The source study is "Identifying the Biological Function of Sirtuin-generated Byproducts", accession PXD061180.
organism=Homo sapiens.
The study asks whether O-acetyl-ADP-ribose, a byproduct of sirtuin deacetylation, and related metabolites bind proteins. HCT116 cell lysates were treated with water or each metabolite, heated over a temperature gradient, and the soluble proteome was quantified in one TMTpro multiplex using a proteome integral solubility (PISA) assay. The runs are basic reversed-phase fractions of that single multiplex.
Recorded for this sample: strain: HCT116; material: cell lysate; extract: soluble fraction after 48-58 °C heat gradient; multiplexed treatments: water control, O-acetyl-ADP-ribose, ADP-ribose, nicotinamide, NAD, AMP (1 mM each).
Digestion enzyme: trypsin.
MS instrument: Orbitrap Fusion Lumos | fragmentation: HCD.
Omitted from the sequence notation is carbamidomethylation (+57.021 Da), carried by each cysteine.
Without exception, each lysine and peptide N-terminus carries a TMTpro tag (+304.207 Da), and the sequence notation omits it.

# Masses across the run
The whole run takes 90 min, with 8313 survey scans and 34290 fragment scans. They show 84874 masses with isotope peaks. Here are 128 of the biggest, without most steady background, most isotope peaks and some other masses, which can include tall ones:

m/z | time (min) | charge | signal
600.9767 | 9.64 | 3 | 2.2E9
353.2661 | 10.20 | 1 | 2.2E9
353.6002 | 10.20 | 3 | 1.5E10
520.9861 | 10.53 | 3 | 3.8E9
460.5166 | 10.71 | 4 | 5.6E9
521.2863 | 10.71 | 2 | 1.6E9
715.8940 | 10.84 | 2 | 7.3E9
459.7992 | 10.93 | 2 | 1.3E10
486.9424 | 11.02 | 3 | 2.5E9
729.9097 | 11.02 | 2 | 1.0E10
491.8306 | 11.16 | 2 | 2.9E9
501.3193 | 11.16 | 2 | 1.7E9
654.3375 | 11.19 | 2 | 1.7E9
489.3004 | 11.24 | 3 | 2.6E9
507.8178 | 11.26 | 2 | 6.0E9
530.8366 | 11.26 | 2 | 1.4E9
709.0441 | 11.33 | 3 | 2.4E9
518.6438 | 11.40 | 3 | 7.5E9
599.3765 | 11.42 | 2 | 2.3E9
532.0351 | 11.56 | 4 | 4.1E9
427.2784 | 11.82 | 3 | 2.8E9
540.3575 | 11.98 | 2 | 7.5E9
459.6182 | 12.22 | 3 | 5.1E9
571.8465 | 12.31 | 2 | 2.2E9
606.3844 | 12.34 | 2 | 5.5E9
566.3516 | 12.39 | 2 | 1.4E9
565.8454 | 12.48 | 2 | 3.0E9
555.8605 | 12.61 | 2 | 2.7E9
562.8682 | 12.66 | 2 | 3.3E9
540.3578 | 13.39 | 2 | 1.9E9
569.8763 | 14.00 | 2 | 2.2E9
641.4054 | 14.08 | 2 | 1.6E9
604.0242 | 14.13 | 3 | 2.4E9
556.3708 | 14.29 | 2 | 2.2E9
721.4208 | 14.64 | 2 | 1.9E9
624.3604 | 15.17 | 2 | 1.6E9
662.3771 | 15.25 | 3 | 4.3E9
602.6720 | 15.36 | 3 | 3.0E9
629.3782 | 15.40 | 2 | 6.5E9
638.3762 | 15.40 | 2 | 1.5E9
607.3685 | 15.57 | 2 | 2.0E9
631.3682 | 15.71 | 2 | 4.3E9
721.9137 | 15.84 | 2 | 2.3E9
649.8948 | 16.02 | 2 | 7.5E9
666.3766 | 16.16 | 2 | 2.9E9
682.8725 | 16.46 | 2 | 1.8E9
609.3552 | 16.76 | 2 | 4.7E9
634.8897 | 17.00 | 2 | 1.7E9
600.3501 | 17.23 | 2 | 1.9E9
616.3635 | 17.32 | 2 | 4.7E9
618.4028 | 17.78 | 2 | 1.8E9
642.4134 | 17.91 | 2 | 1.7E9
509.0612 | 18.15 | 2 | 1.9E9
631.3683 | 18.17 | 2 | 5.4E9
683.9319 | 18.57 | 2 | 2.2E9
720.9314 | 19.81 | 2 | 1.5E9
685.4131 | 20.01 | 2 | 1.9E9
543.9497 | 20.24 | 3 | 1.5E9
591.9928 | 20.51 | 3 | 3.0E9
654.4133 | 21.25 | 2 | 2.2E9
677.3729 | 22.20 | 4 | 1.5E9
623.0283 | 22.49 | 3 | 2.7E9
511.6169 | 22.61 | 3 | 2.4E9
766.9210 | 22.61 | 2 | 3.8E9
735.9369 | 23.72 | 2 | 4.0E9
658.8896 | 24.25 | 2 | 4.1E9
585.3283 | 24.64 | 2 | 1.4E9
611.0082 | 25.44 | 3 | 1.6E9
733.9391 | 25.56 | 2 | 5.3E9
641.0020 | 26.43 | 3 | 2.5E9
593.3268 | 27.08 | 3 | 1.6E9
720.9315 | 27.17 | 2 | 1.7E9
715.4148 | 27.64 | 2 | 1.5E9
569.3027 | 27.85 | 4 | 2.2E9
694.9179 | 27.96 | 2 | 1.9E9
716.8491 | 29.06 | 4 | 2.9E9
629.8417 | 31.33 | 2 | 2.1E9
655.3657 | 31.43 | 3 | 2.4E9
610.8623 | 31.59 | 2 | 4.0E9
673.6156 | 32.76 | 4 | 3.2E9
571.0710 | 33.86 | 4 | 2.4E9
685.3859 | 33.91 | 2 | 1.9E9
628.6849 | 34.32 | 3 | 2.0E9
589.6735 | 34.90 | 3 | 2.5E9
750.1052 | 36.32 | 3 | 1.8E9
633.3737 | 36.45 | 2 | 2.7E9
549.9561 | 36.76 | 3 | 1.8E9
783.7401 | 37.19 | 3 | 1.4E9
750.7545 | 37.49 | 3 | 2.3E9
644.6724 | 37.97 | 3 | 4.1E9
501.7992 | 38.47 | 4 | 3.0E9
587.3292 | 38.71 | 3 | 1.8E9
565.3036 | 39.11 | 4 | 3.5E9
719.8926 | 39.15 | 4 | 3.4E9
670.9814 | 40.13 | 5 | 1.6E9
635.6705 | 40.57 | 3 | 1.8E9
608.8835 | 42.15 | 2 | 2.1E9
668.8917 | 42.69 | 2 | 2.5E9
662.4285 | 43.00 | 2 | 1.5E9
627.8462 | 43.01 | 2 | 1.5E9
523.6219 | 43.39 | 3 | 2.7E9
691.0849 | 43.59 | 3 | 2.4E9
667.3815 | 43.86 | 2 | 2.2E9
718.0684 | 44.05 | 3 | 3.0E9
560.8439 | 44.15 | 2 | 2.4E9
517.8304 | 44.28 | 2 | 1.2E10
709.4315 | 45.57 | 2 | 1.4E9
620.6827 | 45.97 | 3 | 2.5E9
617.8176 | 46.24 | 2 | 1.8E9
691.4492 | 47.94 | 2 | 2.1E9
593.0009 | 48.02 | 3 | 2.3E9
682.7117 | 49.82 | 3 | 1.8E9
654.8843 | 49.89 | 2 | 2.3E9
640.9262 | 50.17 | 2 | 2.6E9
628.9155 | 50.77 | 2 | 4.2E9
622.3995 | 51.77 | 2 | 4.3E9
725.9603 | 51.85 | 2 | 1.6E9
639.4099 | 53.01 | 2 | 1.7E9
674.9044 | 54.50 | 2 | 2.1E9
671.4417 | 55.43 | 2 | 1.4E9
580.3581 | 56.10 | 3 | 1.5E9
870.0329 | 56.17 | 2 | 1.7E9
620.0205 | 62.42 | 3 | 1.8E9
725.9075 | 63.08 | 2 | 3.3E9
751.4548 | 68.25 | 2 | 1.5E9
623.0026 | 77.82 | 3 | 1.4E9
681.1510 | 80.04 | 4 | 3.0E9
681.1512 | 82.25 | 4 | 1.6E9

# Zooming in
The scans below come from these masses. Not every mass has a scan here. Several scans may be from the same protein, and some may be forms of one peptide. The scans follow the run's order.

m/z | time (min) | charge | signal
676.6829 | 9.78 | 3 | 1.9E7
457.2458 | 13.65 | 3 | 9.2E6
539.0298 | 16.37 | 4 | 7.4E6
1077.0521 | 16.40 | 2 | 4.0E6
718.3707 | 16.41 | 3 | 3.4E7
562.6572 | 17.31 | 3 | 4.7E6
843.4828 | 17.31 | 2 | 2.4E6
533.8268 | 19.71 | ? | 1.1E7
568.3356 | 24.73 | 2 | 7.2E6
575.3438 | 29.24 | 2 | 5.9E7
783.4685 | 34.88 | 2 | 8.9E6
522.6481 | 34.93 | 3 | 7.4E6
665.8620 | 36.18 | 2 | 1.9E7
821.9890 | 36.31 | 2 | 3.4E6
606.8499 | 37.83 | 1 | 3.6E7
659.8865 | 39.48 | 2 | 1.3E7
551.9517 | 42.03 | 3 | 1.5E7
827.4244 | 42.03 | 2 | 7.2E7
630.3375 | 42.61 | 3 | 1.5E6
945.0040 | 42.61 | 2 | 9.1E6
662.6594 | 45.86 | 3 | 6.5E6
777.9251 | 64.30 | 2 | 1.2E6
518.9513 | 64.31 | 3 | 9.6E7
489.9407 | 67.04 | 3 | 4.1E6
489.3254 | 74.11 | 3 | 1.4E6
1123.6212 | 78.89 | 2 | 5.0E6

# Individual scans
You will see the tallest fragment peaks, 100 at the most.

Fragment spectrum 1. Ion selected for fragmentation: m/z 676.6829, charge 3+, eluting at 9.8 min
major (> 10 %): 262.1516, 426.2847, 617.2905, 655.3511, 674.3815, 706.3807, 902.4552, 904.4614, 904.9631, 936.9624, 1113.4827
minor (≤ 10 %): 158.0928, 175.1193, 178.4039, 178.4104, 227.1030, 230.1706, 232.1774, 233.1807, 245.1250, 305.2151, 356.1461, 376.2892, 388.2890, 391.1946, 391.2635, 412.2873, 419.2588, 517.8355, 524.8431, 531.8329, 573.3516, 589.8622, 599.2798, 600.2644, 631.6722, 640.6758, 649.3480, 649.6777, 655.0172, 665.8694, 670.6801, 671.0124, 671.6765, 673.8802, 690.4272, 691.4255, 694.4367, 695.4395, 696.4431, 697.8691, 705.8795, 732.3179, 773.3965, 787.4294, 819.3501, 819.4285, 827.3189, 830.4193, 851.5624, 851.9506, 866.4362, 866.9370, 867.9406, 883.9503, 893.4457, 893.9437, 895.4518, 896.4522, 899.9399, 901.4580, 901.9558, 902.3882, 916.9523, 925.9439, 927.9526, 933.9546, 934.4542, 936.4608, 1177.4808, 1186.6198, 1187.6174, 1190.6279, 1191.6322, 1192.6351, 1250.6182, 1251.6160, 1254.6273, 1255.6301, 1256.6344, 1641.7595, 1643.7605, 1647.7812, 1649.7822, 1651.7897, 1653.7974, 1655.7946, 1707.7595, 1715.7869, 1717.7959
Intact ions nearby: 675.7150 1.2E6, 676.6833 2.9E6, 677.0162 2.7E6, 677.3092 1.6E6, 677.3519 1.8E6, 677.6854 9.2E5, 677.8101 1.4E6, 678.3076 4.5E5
Plausible peptides:
1. NKPNM[Oxidation]SDPEESR (confidence 99%)
Source protein: Condensin complex subunit 1 (NCAPD2, Q15021)
Assignments:
m/z 617.2905: y5
m/z 655.3511: prec-CH4SO+++
m/z 262.1516: y2
m/z 706.3807: b7++
m/z 426.2847: b2++
m/z 1113.4827: y10-CH4SO
m/z 391.1946: y3
m/z 175.1193: y1
m/z 419.2588: b1
m/z 1177.4808: y10
m/z 531.8329: b4++
m/z 305.2151: cleaved tag
m/z 732.3179: y6
m/z 600.2644: y5-NH3
m/z 819.3501: y7
m/z 671.0124: prec-NH3+++
m/z 391.2635: a1
m/z 245.1250: y2-NH3
m/z 883.9503: b10++
m/z 851.5624: b2
m/z 599.2798: y5-H2O
m/z 356.1461: int(PEE)
m/z 902.3882: y8-CH4SO
m/z 670.6801: prec-H2O+++
m/z 819.4285: b9++
m/z 158.0928: y1-NH3
m/z 697.8691: b7-NH3++

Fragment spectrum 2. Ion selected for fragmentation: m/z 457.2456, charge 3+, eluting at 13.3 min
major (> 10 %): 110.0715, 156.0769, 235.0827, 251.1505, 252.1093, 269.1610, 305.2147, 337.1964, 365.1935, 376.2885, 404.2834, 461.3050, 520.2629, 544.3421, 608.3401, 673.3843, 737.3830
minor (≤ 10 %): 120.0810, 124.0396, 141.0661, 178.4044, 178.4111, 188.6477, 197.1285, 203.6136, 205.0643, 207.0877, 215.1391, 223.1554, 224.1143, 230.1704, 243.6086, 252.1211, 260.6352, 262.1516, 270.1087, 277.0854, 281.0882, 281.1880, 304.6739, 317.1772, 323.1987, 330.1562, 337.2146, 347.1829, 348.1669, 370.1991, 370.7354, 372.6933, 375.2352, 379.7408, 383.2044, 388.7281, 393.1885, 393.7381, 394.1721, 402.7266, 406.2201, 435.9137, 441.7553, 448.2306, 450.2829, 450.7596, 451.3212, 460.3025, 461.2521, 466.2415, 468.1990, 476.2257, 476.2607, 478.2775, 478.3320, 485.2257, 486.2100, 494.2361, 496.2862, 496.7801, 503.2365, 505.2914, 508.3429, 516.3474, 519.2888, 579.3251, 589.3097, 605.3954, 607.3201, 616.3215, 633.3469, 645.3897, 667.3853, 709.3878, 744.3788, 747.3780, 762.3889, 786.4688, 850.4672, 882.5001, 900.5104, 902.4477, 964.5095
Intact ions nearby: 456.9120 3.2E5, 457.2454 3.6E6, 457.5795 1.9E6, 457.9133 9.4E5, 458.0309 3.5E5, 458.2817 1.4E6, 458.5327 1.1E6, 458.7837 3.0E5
Plausible peptides:
1. VGM[Oxidation]EINHLH (confidence 99%)
Source protein: SEC23-interacting protein (SEC23IP, Q9Y6Y8)
Assignments:
m/z 461.3050: b2
m/z 156.0769: y1
m/z 110.0715: imm. H
m/z 365.1935: int(INH)
m/z 252.1093: int(NH)
m/z 404.2834: b1
m/z 269.1610: y2
m/z 608.3401: b3
m/z 673.3843: b4-CH4SO
m/z 737.3830: b4
m/z 544.3421: b3-CH4SO
m/z 520.2629: y4
m/z 305.2147: cleaved tag
m/z 376.2885: a1
m/z 251.1505: y2-H2O
m/z 406.2201: y3
m/z 900.5104: b6-CH4SO
m/z 633.3469: y5
m/z 709.3878: a4
m/z 503.2365: y4-NH3
m/z 494.2361: int(EINH)
m/z 478.2775: int(INHL)
m/z 224.1143: int(NH-CO)
m/z 762.3889: y6
m/z 744.3788: y6-H2O
m/z 786.4688: b5-CH4SO
m/z 203.6136: y3++
m/z 964.5095: b6
m/z 372.6933: y6-H2O++
m/z 260.6352: y4++
m/z 317.1772: y5++
m/z 902.4477: y8-CH4SO
m/z 850.4672: b5
m/z 252.1211: y4-NH3++
m/z 205.0643: int(GM[Oxidation])
m/z 277.0854: int(M[Oxidation]E)
m/z 435.9137: prec-CH4SO+++
m/z 616.3215: y5-NH3

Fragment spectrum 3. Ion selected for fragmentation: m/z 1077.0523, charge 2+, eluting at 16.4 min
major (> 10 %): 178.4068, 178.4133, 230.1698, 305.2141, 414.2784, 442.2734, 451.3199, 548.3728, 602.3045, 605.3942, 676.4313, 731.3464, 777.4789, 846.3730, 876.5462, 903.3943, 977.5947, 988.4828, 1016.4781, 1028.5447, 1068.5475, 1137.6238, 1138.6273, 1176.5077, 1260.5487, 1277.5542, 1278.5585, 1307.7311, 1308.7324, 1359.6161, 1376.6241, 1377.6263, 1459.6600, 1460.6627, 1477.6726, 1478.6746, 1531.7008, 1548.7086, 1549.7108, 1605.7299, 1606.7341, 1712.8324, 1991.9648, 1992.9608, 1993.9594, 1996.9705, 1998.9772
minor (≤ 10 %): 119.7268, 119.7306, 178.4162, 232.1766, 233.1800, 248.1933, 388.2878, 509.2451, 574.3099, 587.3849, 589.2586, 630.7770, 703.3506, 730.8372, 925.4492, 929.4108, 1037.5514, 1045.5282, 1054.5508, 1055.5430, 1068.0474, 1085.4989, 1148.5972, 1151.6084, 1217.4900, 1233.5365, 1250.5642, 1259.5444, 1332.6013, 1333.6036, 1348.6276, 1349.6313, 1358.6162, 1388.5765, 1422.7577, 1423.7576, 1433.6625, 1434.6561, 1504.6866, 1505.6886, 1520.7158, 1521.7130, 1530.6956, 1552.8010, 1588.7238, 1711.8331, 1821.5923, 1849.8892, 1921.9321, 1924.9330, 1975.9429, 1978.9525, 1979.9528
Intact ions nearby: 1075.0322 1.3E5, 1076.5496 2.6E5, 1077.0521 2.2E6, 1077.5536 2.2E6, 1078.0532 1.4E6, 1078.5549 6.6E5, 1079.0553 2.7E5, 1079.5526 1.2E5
Plausible peptides:
1. HCEDGICTVTAGPK (confidence 99%)
Source protein: Nuclear factor NF-kappa-B p105 subunit (NFKB1, P19838)
Assignments:
m/z 605.3942: y3
m/z 548.3728: y2
m/z 846.3730: b4
m/z 777.4789: y5
m/z 442.2734: b1
m/z 676.4313: y4
m/z 1016.4781: b6
m/z 1308.7324: y10 iso1
m/z 1377.6263: b9 iso1
m/z 1068.5475: prec-NH3++
m/z 305.2141: cleaved tag
m/z 414.2784: a1
m/z 1138.6273: y8 iso1
m/z 1137.6238: y8
m/z 1478.6746: b10 iso1
m/z 1307.7311: y10
m/z 903.3943: b5
m/z 1376.6241: b9
m/z 451.3199: y1
m/z 988.4828: a6
m/z 731.3464: b3
m/z 1359.6161: b9-H2O iso1
m/z 602.3045: b2
m/z 1278.5585: b8 iso1
m/z 1477.6726: b10
m/z 1277.5542: b8
m/z 1176.5077: b7
m/z 1548.7086: b11
m/z 876.5462: y6
m/z 977.5947: y7
m/z 1605.7299: b12
m/z 1459.6600: b10-H2O
m/z 1358.6162: b9-H2O
m/z 1259.5444: b8-H2O
m/z 1349.6313: a9 iso1
m/z 1530.6956: b11-H2O
m/z 1423.7576: y11 iso1
m/z 1348.6276: a9
m/z 1422.7577: y11
m/z 1521.7130: a11 iso1
m/z 1711.8331: y13
m/z 574.3099: a2
m/z 703.3506: a3
m/z 1520.7158: a11
m/z 1068.0474: prec-H2O++
m/z 587.3849: y3-H2O

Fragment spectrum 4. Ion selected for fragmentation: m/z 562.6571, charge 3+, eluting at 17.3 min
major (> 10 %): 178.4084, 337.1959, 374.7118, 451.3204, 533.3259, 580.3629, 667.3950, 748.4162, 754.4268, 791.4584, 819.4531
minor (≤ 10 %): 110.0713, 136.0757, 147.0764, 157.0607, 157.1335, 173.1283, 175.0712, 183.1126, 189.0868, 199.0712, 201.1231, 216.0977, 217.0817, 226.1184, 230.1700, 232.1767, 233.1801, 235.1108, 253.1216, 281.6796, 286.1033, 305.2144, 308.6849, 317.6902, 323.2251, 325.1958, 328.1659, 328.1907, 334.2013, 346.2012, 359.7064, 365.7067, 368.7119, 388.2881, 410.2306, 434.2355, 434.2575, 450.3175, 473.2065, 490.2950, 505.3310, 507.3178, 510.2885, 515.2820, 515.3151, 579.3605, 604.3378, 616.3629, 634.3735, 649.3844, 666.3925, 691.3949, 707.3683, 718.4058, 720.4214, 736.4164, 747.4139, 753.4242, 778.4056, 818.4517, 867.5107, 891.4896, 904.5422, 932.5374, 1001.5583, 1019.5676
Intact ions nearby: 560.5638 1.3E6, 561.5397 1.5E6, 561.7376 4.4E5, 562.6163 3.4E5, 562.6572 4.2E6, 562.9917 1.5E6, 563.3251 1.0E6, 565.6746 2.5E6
Plausible peptides:
1. EVTGGAISSEK (confidence 99%)
Source protein: Conserved oligomeric Golgi complex subunit 2 (COG2, Q14746)
Assignments:
m/z 819.4531: b6
m/z 748.4162: b5
m/z 754.4268: y4
m/z 451.3204: y1
m/z 667.3950: y3
m/z 580.3629: y2
m/z 791.4584: a6
m/z 533.3259: b2
m/z 434.2575: b1
m/z 932.5374: b7
m/z 634.3735: b3
m/z 281.6796: y2-H2O++
m/z 736.4164: y4-H2O
m/z 305.2144: cleaved tag
m/z 691.3949: b4
m/z 616.3629: b3-H2O
m/z 201.1231: int(VT)
m/z 867.5107: y5
m/z 189.0868: int(SE-CO)
m/z 147.0764: int(SS-CO)
m/z 175.0712: int(SS)
m/z 649.3844: y3-H2O
m/z 368.7119: y4-H2O++
m/z 157.0607: int(SS-H2O)
m/z 904.5422: a7
m/z 217.0817: int(SE)
m/z 1001.5583: b8-H2O
m/z 216.0977: int(TGG)
m/z 515.3151: b2-H2O
m/z 173.1283: int(VT-CO)
m/z 720.4214: a5
m/z 505.3310: a2
m/z 334.2013: y3++
m/z 1019.5676: b8
m/z 183.1126: int(VT-H2O)
m/z 199.0712: int(SE-H2O)
m/z 325.1958: y3-H2O++

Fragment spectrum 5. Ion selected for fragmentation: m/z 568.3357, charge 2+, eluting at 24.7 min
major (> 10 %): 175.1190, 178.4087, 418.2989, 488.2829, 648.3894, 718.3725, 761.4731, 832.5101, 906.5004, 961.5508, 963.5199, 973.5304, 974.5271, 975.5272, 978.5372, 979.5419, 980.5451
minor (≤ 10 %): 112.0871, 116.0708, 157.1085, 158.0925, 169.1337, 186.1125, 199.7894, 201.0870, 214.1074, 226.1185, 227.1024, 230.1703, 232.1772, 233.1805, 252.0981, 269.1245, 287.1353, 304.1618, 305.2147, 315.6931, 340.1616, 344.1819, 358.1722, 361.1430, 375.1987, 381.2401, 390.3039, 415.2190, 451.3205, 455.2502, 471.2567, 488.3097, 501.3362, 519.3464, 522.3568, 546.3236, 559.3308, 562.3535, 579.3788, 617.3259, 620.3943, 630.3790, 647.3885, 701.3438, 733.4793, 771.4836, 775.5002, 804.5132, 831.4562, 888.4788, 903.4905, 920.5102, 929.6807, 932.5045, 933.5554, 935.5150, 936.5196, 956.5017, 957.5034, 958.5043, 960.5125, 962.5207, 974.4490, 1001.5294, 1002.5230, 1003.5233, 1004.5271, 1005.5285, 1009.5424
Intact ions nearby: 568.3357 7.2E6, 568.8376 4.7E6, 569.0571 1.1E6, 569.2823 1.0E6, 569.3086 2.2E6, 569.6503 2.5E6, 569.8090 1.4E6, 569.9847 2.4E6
Plausible peptides:
1. LTELAER (confidence 99%)
Source protein: Condensin complex subunit 1 (NCAPD2, Q15021)
Assignments:
m/z 175.1190: y1
m/z 648.3894: b3
m/z 488.2829: y4
m/z 761.4731: b4
m/z 832.5101: b5
m/z 961.5508: b6
m/z 418.2989: b1
m/z 718.3725: y6
m/z 559.3308: prec-H2O++
m/z 519.3464: b2
m/z 158.0925: y1-NH3
m/z 287.1353: y2-NH3
m/z 358.1722: y3-NH3
m/z 390.3039: a1
m/z 375.1987: y3
m/z 305.2147: cleaved tag
m/z 733.4793: a4
m/z 304.1618: y2
m/z 630.3790: b3-H2O
m/z 617.3259: y5
m/z 620.3943: a3
m/z 344.1819: int(TEL)
m/z 933.5554: a6
m/z 471.2567: y4-NH3
m/z 157.1085: y1-H2O
m/z 804.5132: a5
m/z 112.0871: imm. R-NH3
m/z 501.3362: b2-H2O
m/z 415.2190: int(TELA)
m/z 701.3438: y6-NH3

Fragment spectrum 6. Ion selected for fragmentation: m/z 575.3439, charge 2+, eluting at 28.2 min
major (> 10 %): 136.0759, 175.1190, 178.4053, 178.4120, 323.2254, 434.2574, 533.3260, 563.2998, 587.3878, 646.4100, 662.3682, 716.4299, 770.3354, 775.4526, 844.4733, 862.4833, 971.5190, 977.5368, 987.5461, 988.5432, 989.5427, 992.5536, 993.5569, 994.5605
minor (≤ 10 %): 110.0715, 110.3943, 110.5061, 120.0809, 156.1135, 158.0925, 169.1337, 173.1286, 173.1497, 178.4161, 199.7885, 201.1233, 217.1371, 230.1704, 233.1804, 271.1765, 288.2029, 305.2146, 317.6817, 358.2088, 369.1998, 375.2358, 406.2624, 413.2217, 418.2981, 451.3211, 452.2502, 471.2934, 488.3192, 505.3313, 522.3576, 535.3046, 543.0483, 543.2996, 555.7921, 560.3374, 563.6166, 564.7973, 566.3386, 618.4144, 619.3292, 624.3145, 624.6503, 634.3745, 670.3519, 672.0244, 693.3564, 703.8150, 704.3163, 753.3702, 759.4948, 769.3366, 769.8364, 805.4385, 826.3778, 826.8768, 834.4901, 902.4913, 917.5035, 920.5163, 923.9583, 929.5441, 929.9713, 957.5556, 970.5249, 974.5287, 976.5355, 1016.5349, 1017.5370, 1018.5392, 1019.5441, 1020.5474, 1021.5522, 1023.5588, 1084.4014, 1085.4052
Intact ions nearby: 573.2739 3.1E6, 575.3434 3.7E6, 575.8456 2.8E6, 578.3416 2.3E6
Plausible peptides:
1. EEVLSLR (confidence 99%)
Source protein: Conserved oligomeric Golgi complex subunit 2 (COG2, Q14746)
Assignments:
m/z 175.1190: y1
m/z 434.2574: b1
m/z 662.3682: b3
m/z 716.4299: y6
m/z 862.4833: b5
m/z 587.3878: y5
m/z 563.2998: b2
m/z 775.4526: b4
m/z 844.4733: b5-H2O
m/z 358.2088: y3-NH3
m/z 158.0925: y1-NH3
m/z 271.1765: y2-NH3
m/z 305.2146: cleaved tag
m/z 566.3386: prec-H2O++
m/z 406.2624: a1
m/z 288.2029: y2
m/z 488.3192: y4
m/z 957.5556: b6-H2O
m/z 375.2358: y3
m/z 834.4901: a5
m/z 634.3745: a3
m/z 471.2934: y4-NH3
m/z 535.3046: a2

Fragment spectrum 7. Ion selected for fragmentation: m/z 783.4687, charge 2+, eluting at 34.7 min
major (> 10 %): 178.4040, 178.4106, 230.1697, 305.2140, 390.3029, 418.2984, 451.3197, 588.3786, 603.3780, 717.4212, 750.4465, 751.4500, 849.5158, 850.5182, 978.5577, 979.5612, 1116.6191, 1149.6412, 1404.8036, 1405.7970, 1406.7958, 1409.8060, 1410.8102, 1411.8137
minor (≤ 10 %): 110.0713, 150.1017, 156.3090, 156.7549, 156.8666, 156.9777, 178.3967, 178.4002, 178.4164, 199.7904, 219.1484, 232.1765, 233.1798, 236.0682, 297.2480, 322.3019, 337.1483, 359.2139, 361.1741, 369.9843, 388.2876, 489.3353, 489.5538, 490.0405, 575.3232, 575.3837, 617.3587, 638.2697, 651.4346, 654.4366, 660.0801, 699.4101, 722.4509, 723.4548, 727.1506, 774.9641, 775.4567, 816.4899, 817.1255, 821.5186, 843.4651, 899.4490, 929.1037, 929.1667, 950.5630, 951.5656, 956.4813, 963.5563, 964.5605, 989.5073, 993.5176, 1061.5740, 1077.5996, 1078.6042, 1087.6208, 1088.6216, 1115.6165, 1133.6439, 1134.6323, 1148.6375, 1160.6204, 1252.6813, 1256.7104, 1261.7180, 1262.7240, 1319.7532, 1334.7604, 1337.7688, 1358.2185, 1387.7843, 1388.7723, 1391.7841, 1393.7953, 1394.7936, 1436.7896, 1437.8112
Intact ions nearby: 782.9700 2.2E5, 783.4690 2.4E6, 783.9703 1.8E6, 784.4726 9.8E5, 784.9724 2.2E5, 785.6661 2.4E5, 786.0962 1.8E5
Plausible peptides:
1. IANFVEHK (confidence 99%)
Source protein: SEC23-interacting protein (SEC23IP, Q9Y6Y8)
Assignments:
m/z 588.3786: y2
m/z 451.3197: y1
m/z 418.2984: b1
m/z 717.4212: y3
m/z 305.2140: cleaved tag
m/z 849.5158: b5
m/z 390.3029: a1
m/z 978.5577: b6
m/z 603.3780: b3
m/z 750.4465: b4
m/z 489.3353: b2
m/z 816.4899: y4
m/z 1148.6375: y7
m/z 1115.6165: b7
m/z 1077.5996: y6
m/z 963.5563: y5
m/z 722.4509: a4
m/z 699.4101: y3-H2O
m/z 1087.6208: a7
m/z 821.5186: a5
m/z 950.5630: a6
m/z 575.3837: a3
m/z 110.0713: imm. H

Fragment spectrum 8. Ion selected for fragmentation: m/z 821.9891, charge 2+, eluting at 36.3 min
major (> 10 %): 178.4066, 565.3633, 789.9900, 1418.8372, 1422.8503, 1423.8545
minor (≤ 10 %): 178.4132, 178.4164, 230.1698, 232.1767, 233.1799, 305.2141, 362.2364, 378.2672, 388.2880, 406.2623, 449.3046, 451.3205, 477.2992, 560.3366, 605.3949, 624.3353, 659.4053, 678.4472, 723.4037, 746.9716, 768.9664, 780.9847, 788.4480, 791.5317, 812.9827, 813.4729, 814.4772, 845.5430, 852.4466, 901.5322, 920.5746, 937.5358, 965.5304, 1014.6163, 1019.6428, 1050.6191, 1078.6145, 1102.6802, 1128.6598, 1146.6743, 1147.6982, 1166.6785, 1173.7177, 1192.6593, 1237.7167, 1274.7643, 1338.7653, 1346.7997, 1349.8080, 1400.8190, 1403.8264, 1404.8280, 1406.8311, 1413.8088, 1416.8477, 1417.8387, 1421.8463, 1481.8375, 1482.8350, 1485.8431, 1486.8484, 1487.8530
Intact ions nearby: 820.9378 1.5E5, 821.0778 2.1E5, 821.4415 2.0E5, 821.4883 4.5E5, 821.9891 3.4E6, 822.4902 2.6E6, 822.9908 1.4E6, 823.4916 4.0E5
Plausible peptides:
1. TAM[Oxidation]VELINK (confidence 99%)
Source protein: Conserved oligomeric Golgi complex subunit 2 (COG2, Q14746)
Assignments:
m/z 789.9900: prec-CH4SO++
m/z 565.3633: y2
m/z 901.5322: b6-CH4SO
m/z 451.3205: y1
m/z 406.2623: b1
m/z 1014.6163: b7-CH4SO
m/z 678.4472: y3
m/z 788.4480: b5-CH4SO
m/z 920.5746: y5
m/z 965.5304: b6
m/z 791.5317: y4
m/z 1078.6145: b7
m/z 852.4466: b5
m/z 305.2141: cleaved tag
m/z 477.2992: b2
m/z 1019.6428: y6
m/z 1173.7177: y8-CH4SO
m/z 624.3353: b3
m/z 659.4053: b4-CH4SO
m/z 723.4037: b4
m/z 1128.6598: b8-CH4SO
m/z 560.3366: b3-CH4SO
m/z 1102.6802: y7-CH4SO
m/z 1192.6593: b8
m/z 812.9827: prec-H2O++
m/z 1237.7167: y8
m/z 1166.6785: y7
m/z 378.2672: a1
m/z 1050.6191: a7
m/z 813.4729: prec-NH3++
m/z 449.3046: a2
m/z 937.5358: a6

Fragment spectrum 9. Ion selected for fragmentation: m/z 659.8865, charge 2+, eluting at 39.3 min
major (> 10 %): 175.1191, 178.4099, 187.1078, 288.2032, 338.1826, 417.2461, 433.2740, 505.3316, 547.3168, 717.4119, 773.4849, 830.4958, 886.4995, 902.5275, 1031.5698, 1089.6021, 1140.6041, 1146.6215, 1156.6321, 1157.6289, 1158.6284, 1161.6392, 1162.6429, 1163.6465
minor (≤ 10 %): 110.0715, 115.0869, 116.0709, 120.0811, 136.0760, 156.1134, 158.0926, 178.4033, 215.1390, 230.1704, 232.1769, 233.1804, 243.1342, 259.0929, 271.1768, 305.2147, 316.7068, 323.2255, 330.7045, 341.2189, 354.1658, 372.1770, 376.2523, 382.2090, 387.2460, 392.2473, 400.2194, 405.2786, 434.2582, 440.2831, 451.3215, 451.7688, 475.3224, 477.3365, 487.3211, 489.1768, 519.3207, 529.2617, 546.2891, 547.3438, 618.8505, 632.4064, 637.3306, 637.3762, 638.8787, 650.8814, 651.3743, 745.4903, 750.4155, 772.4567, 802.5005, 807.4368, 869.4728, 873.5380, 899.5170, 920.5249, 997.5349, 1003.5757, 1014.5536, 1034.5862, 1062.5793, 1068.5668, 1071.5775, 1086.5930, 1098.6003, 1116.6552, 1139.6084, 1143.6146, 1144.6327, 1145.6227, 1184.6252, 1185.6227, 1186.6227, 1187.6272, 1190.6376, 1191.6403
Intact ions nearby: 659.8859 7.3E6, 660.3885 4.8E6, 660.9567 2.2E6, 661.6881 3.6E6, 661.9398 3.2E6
Plausible peptides:
1. QNLIEELR (confidence 98%)
Source protein: mRNA turnover protein 4 homolog (MRTO4, Q9UKD2)
Assignments:
m/z 175.1191: y1
m/z 288.2032: y2
m/z 1031.5698: b6
m/z 902.5275: b5
m/z 773.4849: b4
m/z 417.2461: y3
m/z 547.3168: b2
m/z 886.4995: y7
m/z 433.2740: b1
m/z 271.1768: y2-NH3
m/z 158.0926: y1-NH3
m/z 632.4064: a3
m/z 772.4567: y6
m/z 869.4728: y7-NH3
m/z 305.2147: cleaved tag
m/z 651.3743: prec-NH3++
m/z 1003.5757: a6
m/z 650.8814: prec-H2O++
m/z 546.2891: y4
m/z 405.2786: a1
m/z 745.4903: a4
m/z 529.2617: y4-NH3
m/z 341.2189: int(NLI)
m/z 400.2194: y3-NH3
m/z 372.1770: int(IEE)
m/z 519.3207: a2
m/z 354.1658: int(IEE-H2O)

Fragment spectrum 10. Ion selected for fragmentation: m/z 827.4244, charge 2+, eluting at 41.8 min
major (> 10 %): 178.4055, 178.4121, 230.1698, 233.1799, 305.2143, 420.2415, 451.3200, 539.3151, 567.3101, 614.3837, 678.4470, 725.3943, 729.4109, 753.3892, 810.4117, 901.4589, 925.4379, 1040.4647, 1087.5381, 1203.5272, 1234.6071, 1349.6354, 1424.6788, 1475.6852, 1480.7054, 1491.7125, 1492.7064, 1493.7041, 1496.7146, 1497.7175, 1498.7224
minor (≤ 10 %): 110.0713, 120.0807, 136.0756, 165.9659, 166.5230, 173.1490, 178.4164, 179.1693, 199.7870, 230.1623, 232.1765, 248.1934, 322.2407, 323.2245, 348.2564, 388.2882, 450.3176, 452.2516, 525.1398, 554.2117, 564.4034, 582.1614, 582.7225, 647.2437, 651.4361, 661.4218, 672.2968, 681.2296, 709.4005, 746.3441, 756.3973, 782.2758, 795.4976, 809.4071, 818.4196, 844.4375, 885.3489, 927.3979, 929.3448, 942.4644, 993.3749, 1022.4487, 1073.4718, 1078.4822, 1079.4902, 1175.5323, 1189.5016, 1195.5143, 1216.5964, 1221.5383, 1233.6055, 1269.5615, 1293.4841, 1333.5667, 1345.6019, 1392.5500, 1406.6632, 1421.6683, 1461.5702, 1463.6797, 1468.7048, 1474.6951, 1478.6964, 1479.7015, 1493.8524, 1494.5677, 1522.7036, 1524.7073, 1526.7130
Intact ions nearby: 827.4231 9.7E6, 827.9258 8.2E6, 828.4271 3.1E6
Plausible peptides:
1. DFWGDDYK (confidence 99%)
Source protein: Cell growth-regulating nucleolar protein (LYAR, Q9NX58)
Assignments:
m/z 1040.4647: b6
m/z 420.2415: b1
m/z 614.3837: y2
m/z 451.3200: y1
m/z 925.4379: b5
m/z 901.4589: y5
m/z 729.4109: y3
m/z 1234.6071: y7
m/z 567.3101: b2
m/z 1087.5381: y6
m/z 753.3892: b3
m/z 1203.5272: b7
m/z 305.2143: cleaved tag
m/z 725.3943: a3
m/z 810.4117: b4
m/z 539.3151: a2
m/z 844.4375: y4
m/z 1175.5323: a7
m/z 818.4196: prec-H2O++
m/z 120.0807: imm. F
m/z 1022.4487: b6-H2O
m/z 1216.5964: y7-H2O
m/z 136.0756: imm. Y

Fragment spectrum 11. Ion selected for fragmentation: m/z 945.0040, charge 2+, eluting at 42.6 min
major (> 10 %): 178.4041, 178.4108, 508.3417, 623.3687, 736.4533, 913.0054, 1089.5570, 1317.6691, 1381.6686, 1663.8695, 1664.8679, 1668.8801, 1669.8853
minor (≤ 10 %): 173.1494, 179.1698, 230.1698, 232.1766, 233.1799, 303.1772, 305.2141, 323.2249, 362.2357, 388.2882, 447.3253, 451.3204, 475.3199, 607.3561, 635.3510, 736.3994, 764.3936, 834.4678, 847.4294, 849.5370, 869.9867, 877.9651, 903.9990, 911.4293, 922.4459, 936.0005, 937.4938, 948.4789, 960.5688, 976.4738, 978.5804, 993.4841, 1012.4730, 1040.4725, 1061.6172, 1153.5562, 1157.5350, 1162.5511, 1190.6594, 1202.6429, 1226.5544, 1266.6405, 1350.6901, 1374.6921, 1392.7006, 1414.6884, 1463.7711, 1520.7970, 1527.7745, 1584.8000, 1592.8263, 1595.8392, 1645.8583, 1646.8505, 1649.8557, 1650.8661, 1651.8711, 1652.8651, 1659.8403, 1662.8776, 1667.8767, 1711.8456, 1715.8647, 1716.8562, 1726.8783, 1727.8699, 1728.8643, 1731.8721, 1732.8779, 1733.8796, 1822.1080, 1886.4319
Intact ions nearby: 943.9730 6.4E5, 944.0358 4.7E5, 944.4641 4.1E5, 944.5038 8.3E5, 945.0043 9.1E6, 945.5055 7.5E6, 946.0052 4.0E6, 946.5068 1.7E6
Plausible peptides:
1. GICEM[Oxidation]ELLDGK (confidence 99%)
Source protein: Condensin complex subunit 1 (NCAPD2, Q15021)
Assignments:
m/z 913.0054: prec-CH4SO++
m/z 508.3417: y2
m/z 1317.6691: b9-CH4SO
m/z 623.3687: y3
m/z 1381.6686: b9
m/z 1089.5570: b7-CH4SO
m/z 736.4533: y4
m/z 976.4738: b6-CH4SO
m/z 764.3936: b4
m/z 475.3199: b2
m/z 362.2357: b1
m/z 849.5370: y5
m/z 1202.6429: b8-CH4SO
m/z 1040.4725: b6
m/z 1350.6901: y9-CH4SO
m/z 305.2141: cleaved tag
m/z 1153.5562: b7
m/z 1266.6405: b8
m/z 635.3510: b3
m/z 978.5804: y6
m/z 736.3994: a4
m/z 447.3253: a2
m/z 451.3204: y1
m/z 1061.6172: y7-CH4SO
m/z 847.4294: b5-CH4SO
m/z 936.0005: prec-H2O++
m/z 911.4293: b5
m/z 1190.6594: y8-CH4SO
m/z 1374.6921: b10-CH4SO
m/z 607.3561: a3
m/z 1414.6884: y9
m/z 1463.7711: y10-CH4SO
m/z 960.5688: y6-H2O
m/z 1012.4730: a6
m/z 1527.7745: y10

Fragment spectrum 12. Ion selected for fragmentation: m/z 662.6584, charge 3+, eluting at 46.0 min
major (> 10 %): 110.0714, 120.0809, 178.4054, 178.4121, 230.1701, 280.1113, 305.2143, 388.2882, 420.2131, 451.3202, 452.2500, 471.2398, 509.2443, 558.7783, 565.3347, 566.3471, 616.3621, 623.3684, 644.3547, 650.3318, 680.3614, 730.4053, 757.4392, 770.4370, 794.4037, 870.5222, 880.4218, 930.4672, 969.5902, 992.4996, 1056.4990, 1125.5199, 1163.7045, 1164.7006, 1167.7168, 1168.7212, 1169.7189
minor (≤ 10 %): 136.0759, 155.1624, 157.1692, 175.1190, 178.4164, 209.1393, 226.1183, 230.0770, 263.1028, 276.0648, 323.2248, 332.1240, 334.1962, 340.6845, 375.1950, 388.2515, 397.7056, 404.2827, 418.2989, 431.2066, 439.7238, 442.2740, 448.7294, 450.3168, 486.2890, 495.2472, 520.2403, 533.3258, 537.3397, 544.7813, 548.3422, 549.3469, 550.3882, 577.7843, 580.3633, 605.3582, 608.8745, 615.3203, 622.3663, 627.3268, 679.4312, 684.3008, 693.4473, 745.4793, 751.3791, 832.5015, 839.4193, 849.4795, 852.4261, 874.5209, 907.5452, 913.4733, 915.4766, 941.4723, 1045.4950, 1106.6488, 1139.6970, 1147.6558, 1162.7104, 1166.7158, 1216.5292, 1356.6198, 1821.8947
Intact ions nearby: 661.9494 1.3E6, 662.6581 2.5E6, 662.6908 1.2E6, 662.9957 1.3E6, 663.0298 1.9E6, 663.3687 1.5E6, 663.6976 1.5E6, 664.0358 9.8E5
Plausible peptides:
1. M[Oxidation]LDNFDCFGDK (confidence 99%)
Source protein: Condensin complex subunit 1 (NCAPD2, Q15021)
Assignments:
m/z 623.3684: y3
m/z 120.0809: imm. F
m/z 451.3202: y1
m/z 794.4037: b4
m/z 452.2500: b1
m/z 770.4370: y4
m/z 566.3471: y2
m/z 1056.4990: b6
m/z 565.3347: b2
m/z 305.2143: cleaved tag
m/z 680.3614: b3
m/z 992.4996: b6-CH4SO
m/z 730.4053: b4-CH4SO
m/z 616.3621: b3-CH4SO
m/z 930.4672: y5
m/z 1045.4950: y6
m/z 941.4723: b5
m/z 913.4733: a5
m/z 1216.5292: b7
m/z 605.3582: y3-H2O
m/z 1356.6198: b9-CH4SO
m/z 548.3422: y2-H2O
m/z 537.3397: a2

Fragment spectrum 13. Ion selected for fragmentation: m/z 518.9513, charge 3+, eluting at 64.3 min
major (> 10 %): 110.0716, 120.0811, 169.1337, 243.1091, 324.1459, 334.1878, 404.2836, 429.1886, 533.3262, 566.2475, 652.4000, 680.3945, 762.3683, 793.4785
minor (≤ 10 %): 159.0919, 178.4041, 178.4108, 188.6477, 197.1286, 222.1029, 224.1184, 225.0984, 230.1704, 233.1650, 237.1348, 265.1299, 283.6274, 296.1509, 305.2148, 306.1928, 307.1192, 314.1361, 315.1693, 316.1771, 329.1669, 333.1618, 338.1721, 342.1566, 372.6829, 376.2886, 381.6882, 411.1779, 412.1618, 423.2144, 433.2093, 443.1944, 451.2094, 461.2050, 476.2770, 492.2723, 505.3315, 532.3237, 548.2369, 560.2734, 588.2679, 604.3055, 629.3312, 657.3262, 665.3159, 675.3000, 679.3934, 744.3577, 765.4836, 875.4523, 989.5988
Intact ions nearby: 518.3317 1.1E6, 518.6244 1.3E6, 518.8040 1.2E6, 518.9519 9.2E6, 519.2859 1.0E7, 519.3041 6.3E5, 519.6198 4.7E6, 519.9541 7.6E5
Plausible peptides:
1. VEFLPVHWHS (confidence 99%)
Source protein: SEC23-interacting protein (SEC23IP, Q9Y6Y8)
Assignments:
m/z 533.3262: b2
m/z 680.3945: b3
m/z 120.0811: imm. F
m/z 404.2836: b1
m/z 324.1459: int(HW)
m/z 762.3683: y6
m/z 652.4000: a3
m/z 334.1878: int(PVH)
m/z 566.2475: y4
m/z 110.0716: imm. H
m/z 243.1091: y2
m/z 793.4785: b4
m/z 429.1886: y3
m/z 169.1337: int(PV-CO)
m/z 381.6882: y6++
m/z 296.1509: int(HW-CO)
m/z 657.3262: int(PVHWH)
m/z 376.2886: a1
m/z 505.3315: a2
m/z 665.3159: y5
m/z 225.0984: y2-H2O
m/z 411.1779: y3-H2O
m/z 423.2144: int(VHW)
m/z 305.2148: cleaved tag
m/z 765.4836: a4
m/z 548.2369: y4-H2O
m/z 744.3577: y6-H2O
m/z 237.1348: int(VH)
m/z 283.6274: y4++
m/z 197.1286: int(PV)
m/z 461.2050: int(HWH)
m/z 372.6829: y6-H2O++
m/z 159.0919: imm. W
m/z 875.4523: y7
m/z 989.5988: b6
m/z 333.1618: y5++
m/z 560.2734: int(VHWH)

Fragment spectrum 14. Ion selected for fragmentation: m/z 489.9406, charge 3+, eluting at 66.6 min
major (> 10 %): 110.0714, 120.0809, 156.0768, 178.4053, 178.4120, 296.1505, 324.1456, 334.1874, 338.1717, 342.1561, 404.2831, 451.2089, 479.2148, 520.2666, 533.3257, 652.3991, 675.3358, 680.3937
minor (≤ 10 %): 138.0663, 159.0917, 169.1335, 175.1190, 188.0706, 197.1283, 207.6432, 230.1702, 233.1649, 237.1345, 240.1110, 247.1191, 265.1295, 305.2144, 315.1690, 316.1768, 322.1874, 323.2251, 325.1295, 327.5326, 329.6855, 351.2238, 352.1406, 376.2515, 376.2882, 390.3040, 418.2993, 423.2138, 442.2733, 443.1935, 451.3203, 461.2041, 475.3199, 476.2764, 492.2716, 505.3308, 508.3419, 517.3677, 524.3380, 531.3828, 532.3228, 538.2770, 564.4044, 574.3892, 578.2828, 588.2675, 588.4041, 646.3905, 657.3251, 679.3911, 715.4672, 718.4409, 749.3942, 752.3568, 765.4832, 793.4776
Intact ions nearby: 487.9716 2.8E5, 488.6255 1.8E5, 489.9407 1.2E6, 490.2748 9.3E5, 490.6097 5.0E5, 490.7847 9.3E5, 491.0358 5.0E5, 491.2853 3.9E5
Compared with scan 13, the neutral mass is about 87.03 Da lighter. Shared peaks include scan 13's b1, b2, b3 and b4. Shifted by that mass, divided by the ion's charge: that scan's y2 to 156.0768 (y1 here), y3 to 342.1561 (y2 here), y4 to 479.2148 (y3 here), y4++ to 240.1110 (y3++ here), y5 to 578.2828 (y4 here).
Plausible peptides:
1. VEFLPVHWH (confidence 99%)
Source protein: SEC23-interacting protein (SEC23IP, Q9Y6Y8)
Assignments:
m/z 533.3257: b2
m/z 680.3937: b3
m/z 120.0809: imm. F
m/z 324.1456: y2-H2O
m/z 334.1874: int(PVH)
m/z 404.2831: b1
m/z 342.1561: y2
m/z 675.3358: y5
m/z 652.3991: a3
m/z 110.0714: imm. H
m/z 479.2148: y3
m/z 338.1717: y5++
m/z 520.2666: int(PVHW)
m/z 156.0768: y1
m/z 169.1335: int(PV-CO)
m/z 305.2144: cleaved tag
m/z 505.3308: a2
m/z 793.4776: b4
m/z 578.2828: y4
m/z 376.2882: a1
m/z 423.2138: int(VHW)
m/z 237.1345: int(VH)
m/z 159.0917: imm. W
m/z 765.4832: a4
m/z 197.1283: int(PV)
m/z 240.1110: y3++
m/z 461.2041: y3-H2O
m/z 138.0663: y1-H2O

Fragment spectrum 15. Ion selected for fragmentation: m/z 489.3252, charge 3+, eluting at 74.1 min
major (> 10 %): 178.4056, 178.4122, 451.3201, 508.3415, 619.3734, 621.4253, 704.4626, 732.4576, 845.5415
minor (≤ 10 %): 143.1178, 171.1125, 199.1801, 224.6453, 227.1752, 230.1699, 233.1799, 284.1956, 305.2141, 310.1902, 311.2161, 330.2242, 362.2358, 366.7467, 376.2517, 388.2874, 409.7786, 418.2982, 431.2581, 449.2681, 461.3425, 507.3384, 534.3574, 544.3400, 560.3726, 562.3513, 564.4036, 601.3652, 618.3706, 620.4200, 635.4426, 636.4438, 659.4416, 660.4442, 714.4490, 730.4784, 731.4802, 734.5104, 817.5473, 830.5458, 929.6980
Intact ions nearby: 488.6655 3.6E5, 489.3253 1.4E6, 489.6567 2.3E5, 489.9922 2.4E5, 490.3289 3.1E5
Plausible peptides:
1. GSIGLLLGK (confidence 99%)
Source protein: Angiomotin-like protein 1 (AMOTL1, Q8IY63)
Assignments:
m/z 508.3415: y2
m/z 619.3734: b4
m/z 732.4576: b5
m/z 621.4253: y3
m/z 451.3201: y1
m/z 845.5415: b6
m/z 704.4626: a5
m/z 449.2681: b2
m/z 562.3513: b3
m/z 199.1801: int(LL-CO)
m/z 305.2141: cleaved tag
m/z 817.5473: a6
m/z 534.3574: a3
m/z 734.5104: y4
m/z 143.1178: int(IG-CO)
m/z 362.2358: b1
m/z 171.1125: int(IG)
m/z 311.2161: y3++
m/z 431.2581: b2-H2O
m/z 544.3400: b3-H2O
m/z 714.4490: b5-H2O
m/z 601.3652: b4-H2O
m/z 227.1752: int(LL)
m/z 284.1956: int(IGL)

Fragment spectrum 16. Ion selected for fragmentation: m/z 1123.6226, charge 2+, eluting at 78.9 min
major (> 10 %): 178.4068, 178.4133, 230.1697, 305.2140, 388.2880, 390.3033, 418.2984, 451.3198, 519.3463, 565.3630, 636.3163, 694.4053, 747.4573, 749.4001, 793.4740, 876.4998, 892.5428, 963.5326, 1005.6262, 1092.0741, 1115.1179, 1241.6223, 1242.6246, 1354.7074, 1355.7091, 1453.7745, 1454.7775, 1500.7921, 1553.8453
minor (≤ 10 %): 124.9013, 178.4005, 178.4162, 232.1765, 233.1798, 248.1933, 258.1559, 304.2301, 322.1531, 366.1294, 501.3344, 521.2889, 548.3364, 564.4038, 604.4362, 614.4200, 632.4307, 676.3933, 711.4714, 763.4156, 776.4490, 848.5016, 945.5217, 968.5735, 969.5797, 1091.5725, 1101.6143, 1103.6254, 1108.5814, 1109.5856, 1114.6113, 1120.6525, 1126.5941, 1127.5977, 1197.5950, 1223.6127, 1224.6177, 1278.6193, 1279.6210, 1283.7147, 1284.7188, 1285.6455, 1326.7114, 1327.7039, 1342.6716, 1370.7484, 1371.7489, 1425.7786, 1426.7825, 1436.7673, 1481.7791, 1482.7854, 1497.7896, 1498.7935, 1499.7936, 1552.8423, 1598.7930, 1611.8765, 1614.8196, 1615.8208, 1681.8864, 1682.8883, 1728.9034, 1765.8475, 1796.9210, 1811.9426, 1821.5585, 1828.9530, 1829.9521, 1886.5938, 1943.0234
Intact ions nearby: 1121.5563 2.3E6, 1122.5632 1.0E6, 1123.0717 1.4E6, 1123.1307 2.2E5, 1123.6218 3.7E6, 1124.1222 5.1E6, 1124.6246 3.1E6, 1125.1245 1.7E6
Plausible peptides:
1. LTLDESYDLVVENK (confidence 99%)
Source protein: SEC23-interacting protein (SEC23IP, Q9Y6Y8)
Assignments:
m/z 418.2984: b1
m/z 1242.6246: b8 iso1
m/z 1241.6223: b8
m/z 694.4053: y3
m/z 793.4740: y4
m/z 747.4573: b4
m/z 451.3198: y1
m/z 1454.7775: b10 iso1
m/z 565.3630: y2
m/z 1355.7091: b9 iso1
m/z 305.2140: cleaved tag
m/z 1354.7074: b9
m/z 1453.7745: b10
m/z 519.3463: b2
m/z 1005.6262: y6
m/z 876.4998: b5
m/z 390.3033: a1
m/z 892.5428: y5
m/z 963.5326: b6
m/z 1115.1179: prec-NH3++
m/z 1500.7921: y10 iso1
m/z 1499.7936: y10
m/z 632.4307: b3
m/z 1682.8883: b12 iso1
m/z 1615.8208: y11 iso1
m/z 1371.7489: y9 iso1
m/z 1120.6525: y7
m/z 1552.8423: b11
m/z 1127.5977: b7 iso1
m/z 1126.5941: b7
m/z 1370.7484: y9
m/z 945.5217: b6-H2O
m/z 1681.8864: b12
m/z 1284.7188: y8 iso1
m/z 676.3933: y3-H2O
m/z 1283.7147: y8
m/z 1614.8196: y11
m/z 614.4200: b3-H2O
m/z 848.5016: a5
m/z 604.4362: a3
m/z 1426.7825: a10 iso1
m/z 1114.6113: prec-H2O++
m/z 1828.9530: y13
m/z 776.4490: y4-NH3
m/z 501.3344: b2-H2O
m/z 1482.7854: y10-H2O iso1
m/z 1224.6177: b8-H2O iso1
m/z 548.3364: y2-NH3
m/z 1481.7791: y10-H2O
m/z 1103.6254: y7-NH3
m/z 1223.6127: b8-H2O
m/z 1326.7114: a9
m/z 366.1294: int(SYD)
m/z 1425.7786: a10
m/z 1108.5814: b7-H2O

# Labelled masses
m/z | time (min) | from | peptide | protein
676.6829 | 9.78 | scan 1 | NKPNM[Oxidation]SDPEESR | NCAPD2
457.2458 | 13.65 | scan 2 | VGM[Oxidation]EINHLH | SEC23IP
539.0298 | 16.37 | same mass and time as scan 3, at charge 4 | HCEDGICTVTAGPK | NFKB1
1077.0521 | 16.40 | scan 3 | HCEDGICTVTAGPK | NFKB1
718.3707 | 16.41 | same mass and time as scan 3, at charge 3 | HCEDGICTVTAGPK | NFKB1
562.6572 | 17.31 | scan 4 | EVTGGAISSEK | COG2
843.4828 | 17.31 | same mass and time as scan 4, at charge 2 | EVTGGAISSEK | COG2
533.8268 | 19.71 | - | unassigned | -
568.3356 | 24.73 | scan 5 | LTELAER | NCAPD2
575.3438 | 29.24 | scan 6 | EEVLSLR | COG2
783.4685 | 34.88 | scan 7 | IANFVEHK | SEC23IP
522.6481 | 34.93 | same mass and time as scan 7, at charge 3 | IANFVEHK | SEC23IP
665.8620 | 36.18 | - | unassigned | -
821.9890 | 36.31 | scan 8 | TAM[Oxidation]VELINK | COG2
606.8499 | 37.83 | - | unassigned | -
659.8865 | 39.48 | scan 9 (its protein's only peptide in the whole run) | QNLIEELR | MRTO4 (rests on one peptide)
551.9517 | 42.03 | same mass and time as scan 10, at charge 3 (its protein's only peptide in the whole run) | DFWGDDYK | LYAR (rests on one peptide)
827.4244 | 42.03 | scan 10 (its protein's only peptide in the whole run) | DFWGDDYK | LYAR (rests on one peptide)
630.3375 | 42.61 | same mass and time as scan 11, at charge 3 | GICEM[Oxidation]ELLDGK | NCAPD2
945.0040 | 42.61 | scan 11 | GICEM[Oxidation]ELLDGK | NCAPD2
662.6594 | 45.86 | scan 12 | M[Oxidation]LDNFDCFGDK | NCAPD2
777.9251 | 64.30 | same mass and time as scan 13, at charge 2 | VEFLPVHWHS | SEC23IP
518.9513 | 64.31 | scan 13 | VEFLPVHWHS | SEC23IP
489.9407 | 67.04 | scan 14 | VEFLPVHWH | SEC23IP
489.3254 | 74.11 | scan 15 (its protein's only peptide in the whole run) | GSIGLLLGK | AMOTL1 (rests on one peptide)
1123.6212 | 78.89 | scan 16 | LTLDESYDLVVENK | SEC23IP

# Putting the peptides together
- Scans 1, 5, 11 and 12: 4 peptides of Condensin complex subunit 1 (NCAPD2, Q15021). These scans cover residues 304-310, 598-609, 998-1008 and 1243-1253 of its 1401 residues.
- Scans 2, 7, 13, 14 and 16: 5 peptides of SEC23-interacting protein (SEC23IP, Q9Y6Y8). These scans cover residues 495-504, 555-563, 631-644 and 696-703 of its 1000 residues.
- Scans 4, 6 and 8: 3 peptides of Conserved oligomeric Golgi complex subunit 2 (COG2, Q14746). These scans cover residues 58-66, 97-103 and 292-302 of its 738 residues.